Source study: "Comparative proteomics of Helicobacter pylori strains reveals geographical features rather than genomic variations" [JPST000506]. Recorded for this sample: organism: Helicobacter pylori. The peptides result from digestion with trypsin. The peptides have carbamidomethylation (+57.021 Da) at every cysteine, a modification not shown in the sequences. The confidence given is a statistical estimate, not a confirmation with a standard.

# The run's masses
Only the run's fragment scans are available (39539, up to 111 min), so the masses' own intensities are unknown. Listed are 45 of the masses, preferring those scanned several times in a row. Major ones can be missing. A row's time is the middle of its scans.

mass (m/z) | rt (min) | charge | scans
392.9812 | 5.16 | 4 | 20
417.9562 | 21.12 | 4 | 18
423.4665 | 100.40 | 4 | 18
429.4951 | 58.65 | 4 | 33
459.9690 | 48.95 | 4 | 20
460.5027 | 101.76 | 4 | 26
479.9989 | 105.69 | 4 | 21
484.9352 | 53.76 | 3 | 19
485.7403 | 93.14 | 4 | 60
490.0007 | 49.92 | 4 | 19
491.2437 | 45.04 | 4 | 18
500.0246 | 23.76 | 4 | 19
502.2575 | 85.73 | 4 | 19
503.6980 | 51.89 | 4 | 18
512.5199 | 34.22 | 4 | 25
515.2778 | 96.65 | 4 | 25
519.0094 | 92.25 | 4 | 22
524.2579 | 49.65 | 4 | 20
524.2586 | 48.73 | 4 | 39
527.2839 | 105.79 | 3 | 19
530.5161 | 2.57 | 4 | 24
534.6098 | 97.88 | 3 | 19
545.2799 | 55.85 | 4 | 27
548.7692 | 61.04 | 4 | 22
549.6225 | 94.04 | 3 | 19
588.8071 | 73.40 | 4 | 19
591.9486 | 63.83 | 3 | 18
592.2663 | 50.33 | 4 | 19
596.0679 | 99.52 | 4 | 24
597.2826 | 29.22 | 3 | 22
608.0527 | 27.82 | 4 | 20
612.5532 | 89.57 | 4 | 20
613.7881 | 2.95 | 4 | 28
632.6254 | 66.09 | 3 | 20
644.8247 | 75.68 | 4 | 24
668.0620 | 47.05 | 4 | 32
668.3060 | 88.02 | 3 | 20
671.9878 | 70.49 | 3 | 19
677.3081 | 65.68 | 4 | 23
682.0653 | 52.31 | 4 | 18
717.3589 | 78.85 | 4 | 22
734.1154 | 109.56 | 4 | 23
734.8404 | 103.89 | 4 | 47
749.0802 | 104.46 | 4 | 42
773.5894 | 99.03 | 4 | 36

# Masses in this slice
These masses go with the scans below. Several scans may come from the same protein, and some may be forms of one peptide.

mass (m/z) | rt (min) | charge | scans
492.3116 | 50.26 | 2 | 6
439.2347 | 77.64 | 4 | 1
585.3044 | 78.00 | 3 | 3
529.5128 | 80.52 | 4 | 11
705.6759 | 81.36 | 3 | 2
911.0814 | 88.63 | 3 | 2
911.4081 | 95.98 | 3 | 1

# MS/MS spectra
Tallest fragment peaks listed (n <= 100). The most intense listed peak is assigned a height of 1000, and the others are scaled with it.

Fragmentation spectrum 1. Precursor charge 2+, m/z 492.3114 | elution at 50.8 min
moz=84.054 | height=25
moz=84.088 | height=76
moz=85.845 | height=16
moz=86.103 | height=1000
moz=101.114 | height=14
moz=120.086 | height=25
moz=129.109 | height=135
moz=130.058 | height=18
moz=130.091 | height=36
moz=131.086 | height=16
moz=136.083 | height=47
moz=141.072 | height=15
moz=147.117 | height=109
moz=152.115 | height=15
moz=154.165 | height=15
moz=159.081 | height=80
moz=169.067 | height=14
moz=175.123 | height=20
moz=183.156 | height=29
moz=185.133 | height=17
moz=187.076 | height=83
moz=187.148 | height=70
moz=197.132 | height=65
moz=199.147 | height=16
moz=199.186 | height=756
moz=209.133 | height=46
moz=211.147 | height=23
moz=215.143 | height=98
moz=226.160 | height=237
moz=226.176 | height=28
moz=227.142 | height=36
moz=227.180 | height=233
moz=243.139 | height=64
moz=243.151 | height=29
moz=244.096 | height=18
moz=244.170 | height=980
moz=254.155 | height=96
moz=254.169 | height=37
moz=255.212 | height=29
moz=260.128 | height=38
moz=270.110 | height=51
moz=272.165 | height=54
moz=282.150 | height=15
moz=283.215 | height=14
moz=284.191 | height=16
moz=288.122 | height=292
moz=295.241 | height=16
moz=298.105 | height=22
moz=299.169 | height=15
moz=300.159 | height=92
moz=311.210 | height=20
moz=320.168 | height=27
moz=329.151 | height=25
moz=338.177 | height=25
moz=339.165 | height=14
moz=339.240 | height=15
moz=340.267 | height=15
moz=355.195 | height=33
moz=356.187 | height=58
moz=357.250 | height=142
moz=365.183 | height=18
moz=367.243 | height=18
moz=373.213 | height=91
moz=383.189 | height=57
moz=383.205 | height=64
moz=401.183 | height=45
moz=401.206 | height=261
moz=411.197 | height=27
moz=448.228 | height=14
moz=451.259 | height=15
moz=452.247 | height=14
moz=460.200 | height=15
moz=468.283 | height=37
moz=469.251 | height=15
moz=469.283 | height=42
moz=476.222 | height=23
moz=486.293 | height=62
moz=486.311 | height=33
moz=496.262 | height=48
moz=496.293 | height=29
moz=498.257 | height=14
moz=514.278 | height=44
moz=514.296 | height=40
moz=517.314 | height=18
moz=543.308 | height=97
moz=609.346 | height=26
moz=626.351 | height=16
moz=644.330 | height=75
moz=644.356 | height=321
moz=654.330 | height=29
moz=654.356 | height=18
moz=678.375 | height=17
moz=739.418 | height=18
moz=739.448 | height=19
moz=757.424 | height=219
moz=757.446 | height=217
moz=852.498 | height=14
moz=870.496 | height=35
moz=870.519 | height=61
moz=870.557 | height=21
Assignments:
y1 +K 147.117
y2 +P 244.170
y3 +L 357.250
y4 +E 486.293
y5 +G 543.308
y5^2+ 272.165
y6 +T 644.356
y7 +L 757.446
y8 +L 870.519
b2 +LL 227.180
b3 +L 340.267
y1-NH3 130.091
y2-H2O 226.160
y2-NH3 227.142
y3-H2O 339.240
y4-H2O 468.283
y4-NH3 469.251
y6-H2O 626.351
y7-H2O 739.448
y8-H2O 852.498
b6-H2O 609.346
a2 199.186
LT-CO internal 187.148
LT-H2O internal 197.132
LP internal 211.147
LT internal 215.143
EL internal 243.139
TGE-H2O internal 270.110
GEL-H2O internal 282.150
TGE internal 288.122
GEL internal 300.159
LTGE internal 401.206
Assignment: LLLTGELPK (99%)

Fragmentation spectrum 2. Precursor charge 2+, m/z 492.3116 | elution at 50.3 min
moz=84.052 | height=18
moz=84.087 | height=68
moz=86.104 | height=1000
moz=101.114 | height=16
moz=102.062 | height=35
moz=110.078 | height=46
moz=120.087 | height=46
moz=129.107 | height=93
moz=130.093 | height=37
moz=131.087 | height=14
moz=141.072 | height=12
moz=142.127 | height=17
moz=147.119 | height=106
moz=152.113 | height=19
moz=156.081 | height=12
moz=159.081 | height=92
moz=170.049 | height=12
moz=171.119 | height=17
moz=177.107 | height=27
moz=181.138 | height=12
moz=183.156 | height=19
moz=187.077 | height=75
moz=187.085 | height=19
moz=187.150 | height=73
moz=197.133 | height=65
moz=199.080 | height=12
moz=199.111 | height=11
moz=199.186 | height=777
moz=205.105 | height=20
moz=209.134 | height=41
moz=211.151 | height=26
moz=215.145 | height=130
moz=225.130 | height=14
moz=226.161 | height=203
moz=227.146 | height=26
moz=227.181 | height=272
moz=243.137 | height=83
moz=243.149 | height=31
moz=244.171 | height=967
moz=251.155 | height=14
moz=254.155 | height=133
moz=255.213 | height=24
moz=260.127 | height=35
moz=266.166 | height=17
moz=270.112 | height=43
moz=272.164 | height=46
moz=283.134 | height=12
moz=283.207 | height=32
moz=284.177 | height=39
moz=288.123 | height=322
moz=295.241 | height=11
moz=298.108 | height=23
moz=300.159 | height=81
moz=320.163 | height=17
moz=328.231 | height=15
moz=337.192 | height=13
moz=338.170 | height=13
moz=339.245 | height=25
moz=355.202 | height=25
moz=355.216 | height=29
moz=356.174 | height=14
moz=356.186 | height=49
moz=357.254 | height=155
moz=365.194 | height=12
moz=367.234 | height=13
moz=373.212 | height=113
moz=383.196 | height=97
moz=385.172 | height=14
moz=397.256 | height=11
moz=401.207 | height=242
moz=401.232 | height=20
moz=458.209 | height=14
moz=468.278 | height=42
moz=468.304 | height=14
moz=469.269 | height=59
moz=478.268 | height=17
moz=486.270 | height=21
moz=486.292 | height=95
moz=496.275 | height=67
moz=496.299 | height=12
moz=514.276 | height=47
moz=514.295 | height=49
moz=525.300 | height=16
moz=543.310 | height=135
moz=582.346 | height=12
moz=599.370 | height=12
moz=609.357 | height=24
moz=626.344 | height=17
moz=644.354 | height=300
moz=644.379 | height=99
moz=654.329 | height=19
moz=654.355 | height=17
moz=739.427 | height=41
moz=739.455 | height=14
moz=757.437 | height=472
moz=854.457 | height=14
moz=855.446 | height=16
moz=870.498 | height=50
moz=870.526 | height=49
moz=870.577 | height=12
Same precursor as scan 1. Shared peaks include scan 1's y2, y3, y4, y5, y5^2+, y6, y7 and y8.
Assignments:
y2 +PK 244.171
y3 +L 357.254
y4 +E 486.292
y5 +G 543.310
y5^2+ 272.164
y6 +T 644.354
y7 +L 757.437
y8 +L 870.526
b2 +LL 227.181
y2-NH3 227.146
y3-H2O 339.245
y4-H2O 468.278
y4-NH3 469.269
y5-H2O 525.300
y6-H2O 626.344
y7-H2O 739.427
b6-H2O 609.357
a2 199.186
EL internal 243.137
TGE-H2O internal 270.112
TGE internal 288.123
GEL internal 300.159
LTGE internal 401.207
Assignment: LLLTGELPK (99%)

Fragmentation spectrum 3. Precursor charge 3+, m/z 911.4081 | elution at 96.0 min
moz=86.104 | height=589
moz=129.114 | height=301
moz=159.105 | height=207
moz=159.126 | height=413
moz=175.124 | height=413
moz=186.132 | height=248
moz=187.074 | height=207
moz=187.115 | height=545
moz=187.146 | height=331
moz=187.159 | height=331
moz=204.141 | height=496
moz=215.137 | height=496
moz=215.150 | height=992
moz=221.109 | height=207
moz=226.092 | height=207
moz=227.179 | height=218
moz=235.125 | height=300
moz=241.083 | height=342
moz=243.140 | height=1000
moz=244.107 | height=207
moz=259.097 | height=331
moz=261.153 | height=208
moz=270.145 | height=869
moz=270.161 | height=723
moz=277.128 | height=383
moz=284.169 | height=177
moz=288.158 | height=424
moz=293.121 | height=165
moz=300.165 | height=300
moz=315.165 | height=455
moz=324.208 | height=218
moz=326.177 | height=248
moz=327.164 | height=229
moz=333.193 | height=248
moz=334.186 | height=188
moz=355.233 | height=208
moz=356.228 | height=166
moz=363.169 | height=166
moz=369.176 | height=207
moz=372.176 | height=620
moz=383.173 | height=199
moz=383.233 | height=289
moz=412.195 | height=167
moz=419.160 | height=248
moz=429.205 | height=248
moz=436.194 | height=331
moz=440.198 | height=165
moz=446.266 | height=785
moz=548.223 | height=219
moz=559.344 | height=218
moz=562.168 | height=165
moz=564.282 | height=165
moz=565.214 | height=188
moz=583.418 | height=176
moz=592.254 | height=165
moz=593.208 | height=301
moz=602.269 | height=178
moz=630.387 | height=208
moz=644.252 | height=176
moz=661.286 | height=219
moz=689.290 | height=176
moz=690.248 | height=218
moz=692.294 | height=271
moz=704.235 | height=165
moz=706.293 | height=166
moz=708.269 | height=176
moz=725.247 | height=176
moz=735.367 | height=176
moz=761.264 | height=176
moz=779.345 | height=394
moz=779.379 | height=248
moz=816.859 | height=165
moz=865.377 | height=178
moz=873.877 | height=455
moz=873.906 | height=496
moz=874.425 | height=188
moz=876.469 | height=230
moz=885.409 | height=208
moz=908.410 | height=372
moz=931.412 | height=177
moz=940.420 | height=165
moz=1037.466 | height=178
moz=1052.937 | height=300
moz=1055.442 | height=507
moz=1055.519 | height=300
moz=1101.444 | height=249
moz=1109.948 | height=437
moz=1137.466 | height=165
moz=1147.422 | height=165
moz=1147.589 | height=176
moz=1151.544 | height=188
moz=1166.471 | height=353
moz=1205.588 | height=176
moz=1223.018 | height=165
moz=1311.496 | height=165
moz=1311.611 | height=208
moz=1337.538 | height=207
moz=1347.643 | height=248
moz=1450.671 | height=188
Assignments:
y1 +R 175.124
y3 +CT 436.194
y4 +E 565.214
y6 +TI 779.379
y7 +E 908.410
y8 +F 1055.519
y12^2+ 816.859
y13^2+ +N 873.877
y14^2+ +N[Deamidated] 931.412
y16^2+ +NE 1052.937
y17^2+ +N 1109.948
y18^2+ +I 1166.471
y19^2+ +L 1223.018
b3 +SVT 288.158
y3-NH3 419.160
y4-NH3 548.223
y5-NH3 661.286
y8-H2O 1037.466
y13-NH3^2+ 865.377
y17-NH3^2+ 1101.444
b3-H2O 270.145
b4-H2O 383.233
imm(R) 129.114
Assignment: SVTLINNEN[Deamidated]NERYEFETIECTR (80%); SVTLINNENN[Deamidated]ERYEFETIECTR (10%); SVTLINN[Deamidated]ENNERYEFETIECTR (5%)

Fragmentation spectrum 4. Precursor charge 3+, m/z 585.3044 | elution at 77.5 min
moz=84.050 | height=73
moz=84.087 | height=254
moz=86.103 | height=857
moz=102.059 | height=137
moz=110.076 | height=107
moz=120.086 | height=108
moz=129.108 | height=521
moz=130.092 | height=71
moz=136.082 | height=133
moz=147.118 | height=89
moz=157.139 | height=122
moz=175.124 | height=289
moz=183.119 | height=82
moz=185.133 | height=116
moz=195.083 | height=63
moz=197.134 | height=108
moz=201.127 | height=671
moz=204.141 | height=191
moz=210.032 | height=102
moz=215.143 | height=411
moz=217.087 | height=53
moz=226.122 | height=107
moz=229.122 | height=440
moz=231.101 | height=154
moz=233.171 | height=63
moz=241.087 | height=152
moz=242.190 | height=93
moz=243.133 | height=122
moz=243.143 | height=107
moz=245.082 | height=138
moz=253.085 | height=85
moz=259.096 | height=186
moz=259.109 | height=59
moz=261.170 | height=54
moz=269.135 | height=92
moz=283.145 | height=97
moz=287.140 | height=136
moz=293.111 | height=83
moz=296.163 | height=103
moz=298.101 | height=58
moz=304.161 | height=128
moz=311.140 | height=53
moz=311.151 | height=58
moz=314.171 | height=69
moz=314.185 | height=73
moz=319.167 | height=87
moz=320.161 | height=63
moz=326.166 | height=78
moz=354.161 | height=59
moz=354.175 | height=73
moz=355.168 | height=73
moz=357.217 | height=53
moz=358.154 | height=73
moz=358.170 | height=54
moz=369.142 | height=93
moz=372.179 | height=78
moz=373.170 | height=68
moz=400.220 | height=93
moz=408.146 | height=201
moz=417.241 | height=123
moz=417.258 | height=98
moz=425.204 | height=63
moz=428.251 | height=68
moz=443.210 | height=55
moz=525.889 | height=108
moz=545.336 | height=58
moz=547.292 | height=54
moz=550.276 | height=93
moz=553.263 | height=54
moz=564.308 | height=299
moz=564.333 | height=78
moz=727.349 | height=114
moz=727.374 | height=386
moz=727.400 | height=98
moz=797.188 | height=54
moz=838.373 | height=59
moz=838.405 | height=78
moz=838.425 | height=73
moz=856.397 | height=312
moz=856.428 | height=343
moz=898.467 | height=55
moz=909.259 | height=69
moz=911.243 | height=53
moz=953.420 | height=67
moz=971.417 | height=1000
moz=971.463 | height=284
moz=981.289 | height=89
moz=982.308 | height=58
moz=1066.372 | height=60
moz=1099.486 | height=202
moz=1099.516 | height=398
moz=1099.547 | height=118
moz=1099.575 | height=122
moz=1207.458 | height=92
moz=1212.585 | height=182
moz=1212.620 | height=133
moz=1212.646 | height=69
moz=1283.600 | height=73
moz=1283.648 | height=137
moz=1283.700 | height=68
Assignments:
y1 +R 175.124
y2 +E 304.161
y3 +I 417.241
y4 +F 564.308
y5 +Y 727.374
y6 +E 856.428
y7 +D 971.463
y8 +K 1099.547
y8^2+ 550.276
y9 +L 1212.620
y10 +A 1283.648
b2 +VE 229.122
b3 +E 358.154
b8 898.467
y2-NH3 287.140
y3-NH3 400.220
y4-NH3 547.292
y6-H2O 838.405
y7-H2O 953.420
a2 201.127
EIA-H2O internal 296.163
EIA internal 314.171
EEI-H2O internal 354.161
LKD internal 357.217
EEI internal 372.179
KDE internal 373.170
ALKD internal 428.251
EEIA internal 443.210
EYFI internal 553.263
Assignment: VEEIALKDEYFIER (99%)

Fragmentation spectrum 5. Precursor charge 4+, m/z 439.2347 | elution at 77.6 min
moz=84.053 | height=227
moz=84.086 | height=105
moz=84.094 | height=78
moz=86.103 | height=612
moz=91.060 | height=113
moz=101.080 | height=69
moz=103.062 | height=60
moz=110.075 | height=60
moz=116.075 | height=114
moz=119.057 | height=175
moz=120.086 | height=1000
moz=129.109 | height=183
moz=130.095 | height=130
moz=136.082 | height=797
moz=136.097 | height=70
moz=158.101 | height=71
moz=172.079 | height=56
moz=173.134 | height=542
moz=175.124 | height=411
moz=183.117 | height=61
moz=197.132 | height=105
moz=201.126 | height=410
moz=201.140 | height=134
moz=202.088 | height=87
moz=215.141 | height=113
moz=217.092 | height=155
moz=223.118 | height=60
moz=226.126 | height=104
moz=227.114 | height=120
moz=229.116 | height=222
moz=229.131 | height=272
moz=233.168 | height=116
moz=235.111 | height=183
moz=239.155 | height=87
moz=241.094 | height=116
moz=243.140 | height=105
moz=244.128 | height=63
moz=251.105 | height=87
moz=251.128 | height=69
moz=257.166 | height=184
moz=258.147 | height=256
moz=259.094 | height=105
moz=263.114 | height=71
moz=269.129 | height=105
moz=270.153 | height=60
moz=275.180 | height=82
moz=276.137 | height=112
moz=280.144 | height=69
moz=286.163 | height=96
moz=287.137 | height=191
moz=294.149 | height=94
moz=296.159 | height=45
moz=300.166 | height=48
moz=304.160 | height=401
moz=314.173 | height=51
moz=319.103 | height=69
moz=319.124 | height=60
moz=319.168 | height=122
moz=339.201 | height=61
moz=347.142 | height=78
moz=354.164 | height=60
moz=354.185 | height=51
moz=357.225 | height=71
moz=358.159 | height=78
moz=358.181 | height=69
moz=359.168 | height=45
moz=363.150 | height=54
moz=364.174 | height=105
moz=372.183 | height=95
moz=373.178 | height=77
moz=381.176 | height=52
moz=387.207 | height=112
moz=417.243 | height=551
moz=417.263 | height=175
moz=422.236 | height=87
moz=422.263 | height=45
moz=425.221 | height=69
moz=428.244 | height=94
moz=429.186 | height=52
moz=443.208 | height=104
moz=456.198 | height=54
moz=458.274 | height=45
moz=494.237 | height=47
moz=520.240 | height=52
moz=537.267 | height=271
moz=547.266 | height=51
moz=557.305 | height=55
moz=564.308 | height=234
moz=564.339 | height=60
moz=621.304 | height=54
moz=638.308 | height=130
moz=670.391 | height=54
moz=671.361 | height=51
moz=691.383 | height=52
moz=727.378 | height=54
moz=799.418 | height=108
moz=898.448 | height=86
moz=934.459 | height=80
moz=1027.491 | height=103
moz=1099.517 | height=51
Same neutral mass as scan 4, at another charge and at about the same time. Shared peaks include that scan's b2, b3, y1, y2, y3, y4 and y5.
Assignments:
y1 +R 175.124
y2 +E 304.160
y3 +I 417.243
y4 +F 564.308
y5 +Y 727.378
y8 +KDE 1099.517
b2 +VE 229.116
b3 +E 358.159
y2-NH3 287.137
a2 201.126
EIA-H2O internal 296.159
EIA internal 314.173
ALKD internal 428.244
EEIA internal 443.208
Assignment: VEEIALKDEYFIER (99%)

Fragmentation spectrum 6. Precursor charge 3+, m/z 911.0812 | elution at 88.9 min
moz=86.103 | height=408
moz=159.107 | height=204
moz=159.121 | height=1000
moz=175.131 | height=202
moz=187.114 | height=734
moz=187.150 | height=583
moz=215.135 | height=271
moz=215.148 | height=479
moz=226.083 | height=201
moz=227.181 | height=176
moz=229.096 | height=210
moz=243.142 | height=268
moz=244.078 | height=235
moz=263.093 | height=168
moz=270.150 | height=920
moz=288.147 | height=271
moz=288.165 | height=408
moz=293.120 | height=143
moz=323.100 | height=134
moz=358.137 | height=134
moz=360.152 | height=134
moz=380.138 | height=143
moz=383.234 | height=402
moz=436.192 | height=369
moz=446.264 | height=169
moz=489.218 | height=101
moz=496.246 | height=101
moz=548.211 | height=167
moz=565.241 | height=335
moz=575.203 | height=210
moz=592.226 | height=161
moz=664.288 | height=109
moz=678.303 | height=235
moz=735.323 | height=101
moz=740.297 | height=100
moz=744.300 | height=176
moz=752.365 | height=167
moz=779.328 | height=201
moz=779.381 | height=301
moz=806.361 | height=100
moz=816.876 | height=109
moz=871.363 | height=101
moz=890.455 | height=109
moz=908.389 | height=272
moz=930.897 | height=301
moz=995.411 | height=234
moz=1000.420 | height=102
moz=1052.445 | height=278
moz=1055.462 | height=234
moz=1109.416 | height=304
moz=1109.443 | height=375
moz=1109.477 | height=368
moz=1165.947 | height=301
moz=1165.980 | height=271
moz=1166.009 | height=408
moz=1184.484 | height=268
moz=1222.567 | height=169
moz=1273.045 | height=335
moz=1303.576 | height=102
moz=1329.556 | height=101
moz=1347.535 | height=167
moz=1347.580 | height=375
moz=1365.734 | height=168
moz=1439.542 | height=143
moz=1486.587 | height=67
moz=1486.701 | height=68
Assignments:
y3 +CTR 436.192
y4 +E 565.241
y5 +I 678.303
y6 +T 779.381
y7 +E 908.389
y8 +F 1055.462
y9 +E 1184.484
y10 +Y 1347.580
y11^2+ +R 752.365
y12^2+ +E 816.876
y14^2+ +NN 930.897
y15^2+ +E 995.411
y16^2+ +N 1052.445
y17^2+ +N 1109.477
y18^2+ +I 1166.009
y19^2+ +L 1222.567
y20^2+ +T 1273.045
b2 +SV 187.114
b3 +T 288.147
y4-NH3 548.211
y10-H2O 1329.556
y11-NH3 1486.701
b3-H2O 270.150
b4-H2O 383.234
a2 159.107
TL internal 215.135
NNE internal 358.137
Assignment: SVTLINNENNERYEFETIECTR (99%)

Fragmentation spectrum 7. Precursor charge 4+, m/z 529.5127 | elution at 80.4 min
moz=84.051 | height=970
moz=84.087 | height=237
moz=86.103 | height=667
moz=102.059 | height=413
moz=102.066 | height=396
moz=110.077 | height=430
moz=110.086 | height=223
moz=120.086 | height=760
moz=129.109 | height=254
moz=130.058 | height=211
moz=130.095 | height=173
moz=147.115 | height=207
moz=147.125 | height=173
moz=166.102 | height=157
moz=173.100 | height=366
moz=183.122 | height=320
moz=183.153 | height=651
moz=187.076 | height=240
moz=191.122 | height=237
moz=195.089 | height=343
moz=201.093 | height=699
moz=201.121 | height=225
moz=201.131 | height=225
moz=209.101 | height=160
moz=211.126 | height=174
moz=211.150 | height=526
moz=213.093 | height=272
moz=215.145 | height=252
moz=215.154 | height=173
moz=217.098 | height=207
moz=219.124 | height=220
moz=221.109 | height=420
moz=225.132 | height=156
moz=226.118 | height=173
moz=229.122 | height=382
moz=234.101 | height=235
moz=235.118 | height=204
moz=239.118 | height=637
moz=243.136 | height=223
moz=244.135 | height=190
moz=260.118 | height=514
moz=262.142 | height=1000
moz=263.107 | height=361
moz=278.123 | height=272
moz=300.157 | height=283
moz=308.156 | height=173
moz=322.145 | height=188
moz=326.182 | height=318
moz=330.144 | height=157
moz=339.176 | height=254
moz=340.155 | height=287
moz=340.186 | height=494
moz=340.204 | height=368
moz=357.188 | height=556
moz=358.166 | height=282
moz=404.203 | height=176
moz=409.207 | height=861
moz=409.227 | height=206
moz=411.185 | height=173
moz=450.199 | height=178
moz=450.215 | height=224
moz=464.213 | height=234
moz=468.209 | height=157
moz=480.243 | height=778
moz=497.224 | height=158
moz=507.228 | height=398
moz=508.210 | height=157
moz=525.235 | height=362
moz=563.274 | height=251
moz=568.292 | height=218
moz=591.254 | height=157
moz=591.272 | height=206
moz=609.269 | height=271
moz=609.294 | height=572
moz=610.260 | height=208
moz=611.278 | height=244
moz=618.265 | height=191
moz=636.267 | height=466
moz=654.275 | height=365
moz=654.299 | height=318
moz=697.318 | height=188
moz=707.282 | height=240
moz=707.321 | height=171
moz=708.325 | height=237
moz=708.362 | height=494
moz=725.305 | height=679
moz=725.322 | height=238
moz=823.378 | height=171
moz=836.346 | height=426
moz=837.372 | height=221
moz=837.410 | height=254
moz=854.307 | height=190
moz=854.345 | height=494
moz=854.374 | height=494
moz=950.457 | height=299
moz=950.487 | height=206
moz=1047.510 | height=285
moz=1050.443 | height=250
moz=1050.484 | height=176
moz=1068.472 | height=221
Assignments:
y1 +K 147.115
y2 +D 262.142
y3 +F 409.207
y4 +A 480.243
y5 +E 609.294
y6 +V 708.362
y7 +E 837.410
y8 +L 950.487
y9 +P 1047.510
b2 +HT 239.118
b3 +T 340.155
b4 +Q 468.209
b5 +G 525.235
b6 +E 654.275
b7 +A 725.322
b8 +E 854.374
b10 +IT 1068.472
y2-H2O 244.135
y5-H2O 591.272
b2-H2O 221.109
b3-H2O 322.145
b4-H2O 450.215
b5-H2O 507.228
b5-NH3 508.210
b6-H2O 636.267
b7-H2O 707.321
b8-H2O 836.346
b9-NH3 950.457
b10-H2O 1050.484
a2 211.126
a7 697.318
VEA internal 300.157
PLE internal 340.186
EVE internal 358.166
PLEVE internal 568.292
Assignment: HTTQGEAEITPLEVEAFDK (99%)

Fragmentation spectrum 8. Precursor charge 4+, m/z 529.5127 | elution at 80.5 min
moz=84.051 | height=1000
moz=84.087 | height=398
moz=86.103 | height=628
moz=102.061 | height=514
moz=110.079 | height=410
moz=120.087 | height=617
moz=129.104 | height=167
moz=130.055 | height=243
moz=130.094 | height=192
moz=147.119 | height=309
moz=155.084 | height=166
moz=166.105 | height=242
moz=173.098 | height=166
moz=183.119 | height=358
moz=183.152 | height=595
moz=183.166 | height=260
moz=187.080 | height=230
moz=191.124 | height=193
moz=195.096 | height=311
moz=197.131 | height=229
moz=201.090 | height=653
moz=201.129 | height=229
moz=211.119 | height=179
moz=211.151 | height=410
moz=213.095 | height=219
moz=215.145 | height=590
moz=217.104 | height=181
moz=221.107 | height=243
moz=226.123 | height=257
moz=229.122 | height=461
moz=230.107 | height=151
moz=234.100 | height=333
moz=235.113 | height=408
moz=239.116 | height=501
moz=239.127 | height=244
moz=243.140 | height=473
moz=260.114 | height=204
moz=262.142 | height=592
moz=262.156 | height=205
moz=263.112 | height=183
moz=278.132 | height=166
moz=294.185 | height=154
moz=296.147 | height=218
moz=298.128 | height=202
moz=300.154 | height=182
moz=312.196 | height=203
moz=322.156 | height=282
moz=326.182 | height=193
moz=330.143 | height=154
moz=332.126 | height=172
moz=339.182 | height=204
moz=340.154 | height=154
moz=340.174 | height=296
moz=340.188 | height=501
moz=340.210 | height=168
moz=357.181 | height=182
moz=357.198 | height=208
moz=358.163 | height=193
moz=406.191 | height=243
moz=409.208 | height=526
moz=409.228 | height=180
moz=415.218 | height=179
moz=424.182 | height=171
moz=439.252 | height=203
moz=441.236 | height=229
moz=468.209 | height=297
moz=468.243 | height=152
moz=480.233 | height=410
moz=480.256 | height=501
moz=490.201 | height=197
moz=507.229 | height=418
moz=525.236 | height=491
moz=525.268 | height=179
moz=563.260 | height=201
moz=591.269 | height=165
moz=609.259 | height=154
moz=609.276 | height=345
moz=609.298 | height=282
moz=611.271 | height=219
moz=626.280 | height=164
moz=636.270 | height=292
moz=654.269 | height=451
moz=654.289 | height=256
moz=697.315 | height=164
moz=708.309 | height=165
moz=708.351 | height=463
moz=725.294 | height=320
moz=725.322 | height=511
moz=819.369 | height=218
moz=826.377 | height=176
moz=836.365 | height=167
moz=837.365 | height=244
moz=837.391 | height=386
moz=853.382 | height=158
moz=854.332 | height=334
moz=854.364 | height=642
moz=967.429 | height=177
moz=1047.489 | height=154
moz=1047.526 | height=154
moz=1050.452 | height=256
Same precursor as scan 7 and at about the same time. Shared peaks include that scan's b7, b8, y2, y3, y5, y6, y7 and y9.
Assignments:
y2 +DK 262.142
y3 +F 409.208
y4 +A 480.256
y5 +E 609.298
y6 +V 708.351
y7 +E 837.391
y9 +PL 1047.526
b2 +HT 239.116
b3 +T 340.154
b4 +Q 468.209
b5 +G 525.236
b6 +E 654.289
b7 +A 725.322
b8 +E 854.364
b9 +I 967.429
y1-H2O 129.104
y5-H2O 591.269
y5-H2O^2+ 296.147
y7-H2O 819.369
b2-H2O 221.107
b3-H2O 322.156
b5-H2O 507.229
b6-H2O 636.270
b7-NH3 708.309
b8-H2O 836.365
b8-NH3 837.365
b10-H2O 1050.452
a2 211.119
a6 626.280
a8 826.377
parent-NH3^4+ 525.268
ITP-H2O internal 294.185
VEA internal 300.154
ITP internal 312.196
PLE internal 340.188
EVE internal 358.163
AEIT internal 415.218
PLEV internal 439.252
EITP internal 441.236
Assignment: HTTQGEAEITPLEVEAFDK (99%)

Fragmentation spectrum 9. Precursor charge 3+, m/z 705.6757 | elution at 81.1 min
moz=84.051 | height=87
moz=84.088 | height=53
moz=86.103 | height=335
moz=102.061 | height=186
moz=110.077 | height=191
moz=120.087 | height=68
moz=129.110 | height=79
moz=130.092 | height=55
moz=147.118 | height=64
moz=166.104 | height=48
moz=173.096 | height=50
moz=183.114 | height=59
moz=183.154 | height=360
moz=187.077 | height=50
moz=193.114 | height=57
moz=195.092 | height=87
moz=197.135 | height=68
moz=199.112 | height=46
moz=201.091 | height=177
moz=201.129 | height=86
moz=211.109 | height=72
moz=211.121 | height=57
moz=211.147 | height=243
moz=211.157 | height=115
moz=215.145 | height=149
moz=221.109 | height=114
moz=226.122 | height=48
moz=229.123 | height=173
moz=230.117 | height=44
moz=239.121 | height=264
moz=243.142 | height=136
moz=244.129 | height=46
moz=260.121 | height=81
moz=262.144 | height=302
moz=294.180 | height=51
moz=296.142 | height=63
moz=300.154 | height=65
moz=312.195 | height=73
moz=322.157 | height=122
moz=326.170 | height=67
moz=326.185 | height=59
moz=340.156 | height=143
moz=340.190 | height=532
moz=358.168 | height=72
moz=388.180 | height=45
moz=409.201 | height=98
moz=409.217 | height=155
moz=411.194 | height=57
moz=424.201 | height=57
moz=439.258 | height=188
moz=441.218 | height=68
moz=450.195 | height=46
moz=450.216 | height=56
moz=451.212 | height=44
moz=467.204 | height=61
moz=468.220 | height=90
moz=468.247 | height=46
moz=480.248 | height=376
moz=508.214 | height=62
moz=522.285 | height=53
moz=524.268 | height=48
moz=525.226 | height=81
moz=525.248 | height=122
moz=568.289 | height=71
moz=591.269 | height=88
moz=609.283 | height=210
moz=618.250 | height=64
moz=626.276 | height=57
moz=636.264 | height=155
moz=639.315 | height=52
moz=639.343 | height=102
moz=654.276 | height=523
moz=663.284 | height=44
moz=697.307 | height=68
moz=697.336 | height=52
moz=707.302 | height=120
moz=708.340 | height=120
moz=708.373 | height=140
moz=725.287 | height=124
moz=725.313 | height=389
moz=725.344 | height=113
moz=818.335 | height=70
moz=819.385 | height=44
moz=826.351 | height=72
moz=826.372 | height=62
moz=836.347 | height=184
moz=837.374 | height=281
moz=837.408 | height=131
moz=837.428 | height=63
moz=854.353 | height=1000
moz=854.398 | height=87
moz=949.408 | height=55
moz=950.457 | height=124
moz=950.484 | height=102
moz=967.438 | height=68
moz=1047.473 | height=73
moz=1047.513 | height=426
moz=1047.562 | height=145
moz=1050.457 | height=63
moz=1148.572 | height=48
Same neutral mass as scan 7, in a different charge state. Recurring here: that scan's y1, y2, y3, y4, y5, y7, y8 and y9.
Assignments:
y1 +K 147.118
y2 +D 262.144
y3 +F 409.201
y4 +A 480.248
y5 +E 609.283
y6 +V 708.340
y7 +E 837.408
y8 +L 950.484
y9 +P 1047.513
y9^2+ 524.268
y10 +T 1148.572
b2 +HT 239.121
b3 +T 340.156
b4 +Q 468.220
b5 +G 525.248
b6 +E 654.276
b7 +A 725.313
b8 +E 854.353
b9 +I 967.438
y2-H2O 244.129
y5-H2O 591.269
y5-H2O^2+ 296.142
y7-H2O 819.385
b2-H2O 221.109
b3-H2O 322.157
b4-H2O 450.216
b5-NH3 508.214
b6-H2O 636.264
b7-H2O 707.302
b8-H2O 836.347
b9-H2O 949.408
b9-NH3 950.457
b10-H2O 1050.457
a2 211.121
a6 626.276
a8 826.372
ITP-H2O internal 294.180
VEA internal 300.154
ITP internal 312.195
TTQG internal 388.180
PLEV internal 439.258
PLEVE internal 568.289
Assignment: HTTQGEAEITPLEVEAFDK (99%)

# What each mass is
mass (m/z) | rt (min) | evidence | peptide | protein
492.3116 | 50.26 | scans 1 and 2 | LLLTGELPK | gltA
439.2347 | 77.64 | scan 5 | VEEIALKDEYFIER | gltA
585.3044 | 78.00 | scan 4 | VEEIALKDEYFIER | gltA
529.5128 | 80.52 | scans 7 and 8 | HTTQGEAEITPLEVEAFDK | a variant or close relative of gltA
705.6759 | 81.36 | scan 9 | HTTQGEAEITPLEVEAFDK | a variant or close relative of gltA
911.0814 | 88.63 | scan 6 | SVTLINNENNERYEFETIECTR | a variant or close relative of gltA
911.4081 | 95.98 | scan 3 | SVTLINNEN[Deamidated]NERYEFETIECTR (site uncertain) | a variant or close relative of gltA

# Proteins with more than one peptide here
- Scans 1, 2, 3, 4, 5, 6, 7, 8 and 9: 4 peptides of Citrate synthase (gltA, Q9ZN37) or of its close relatives.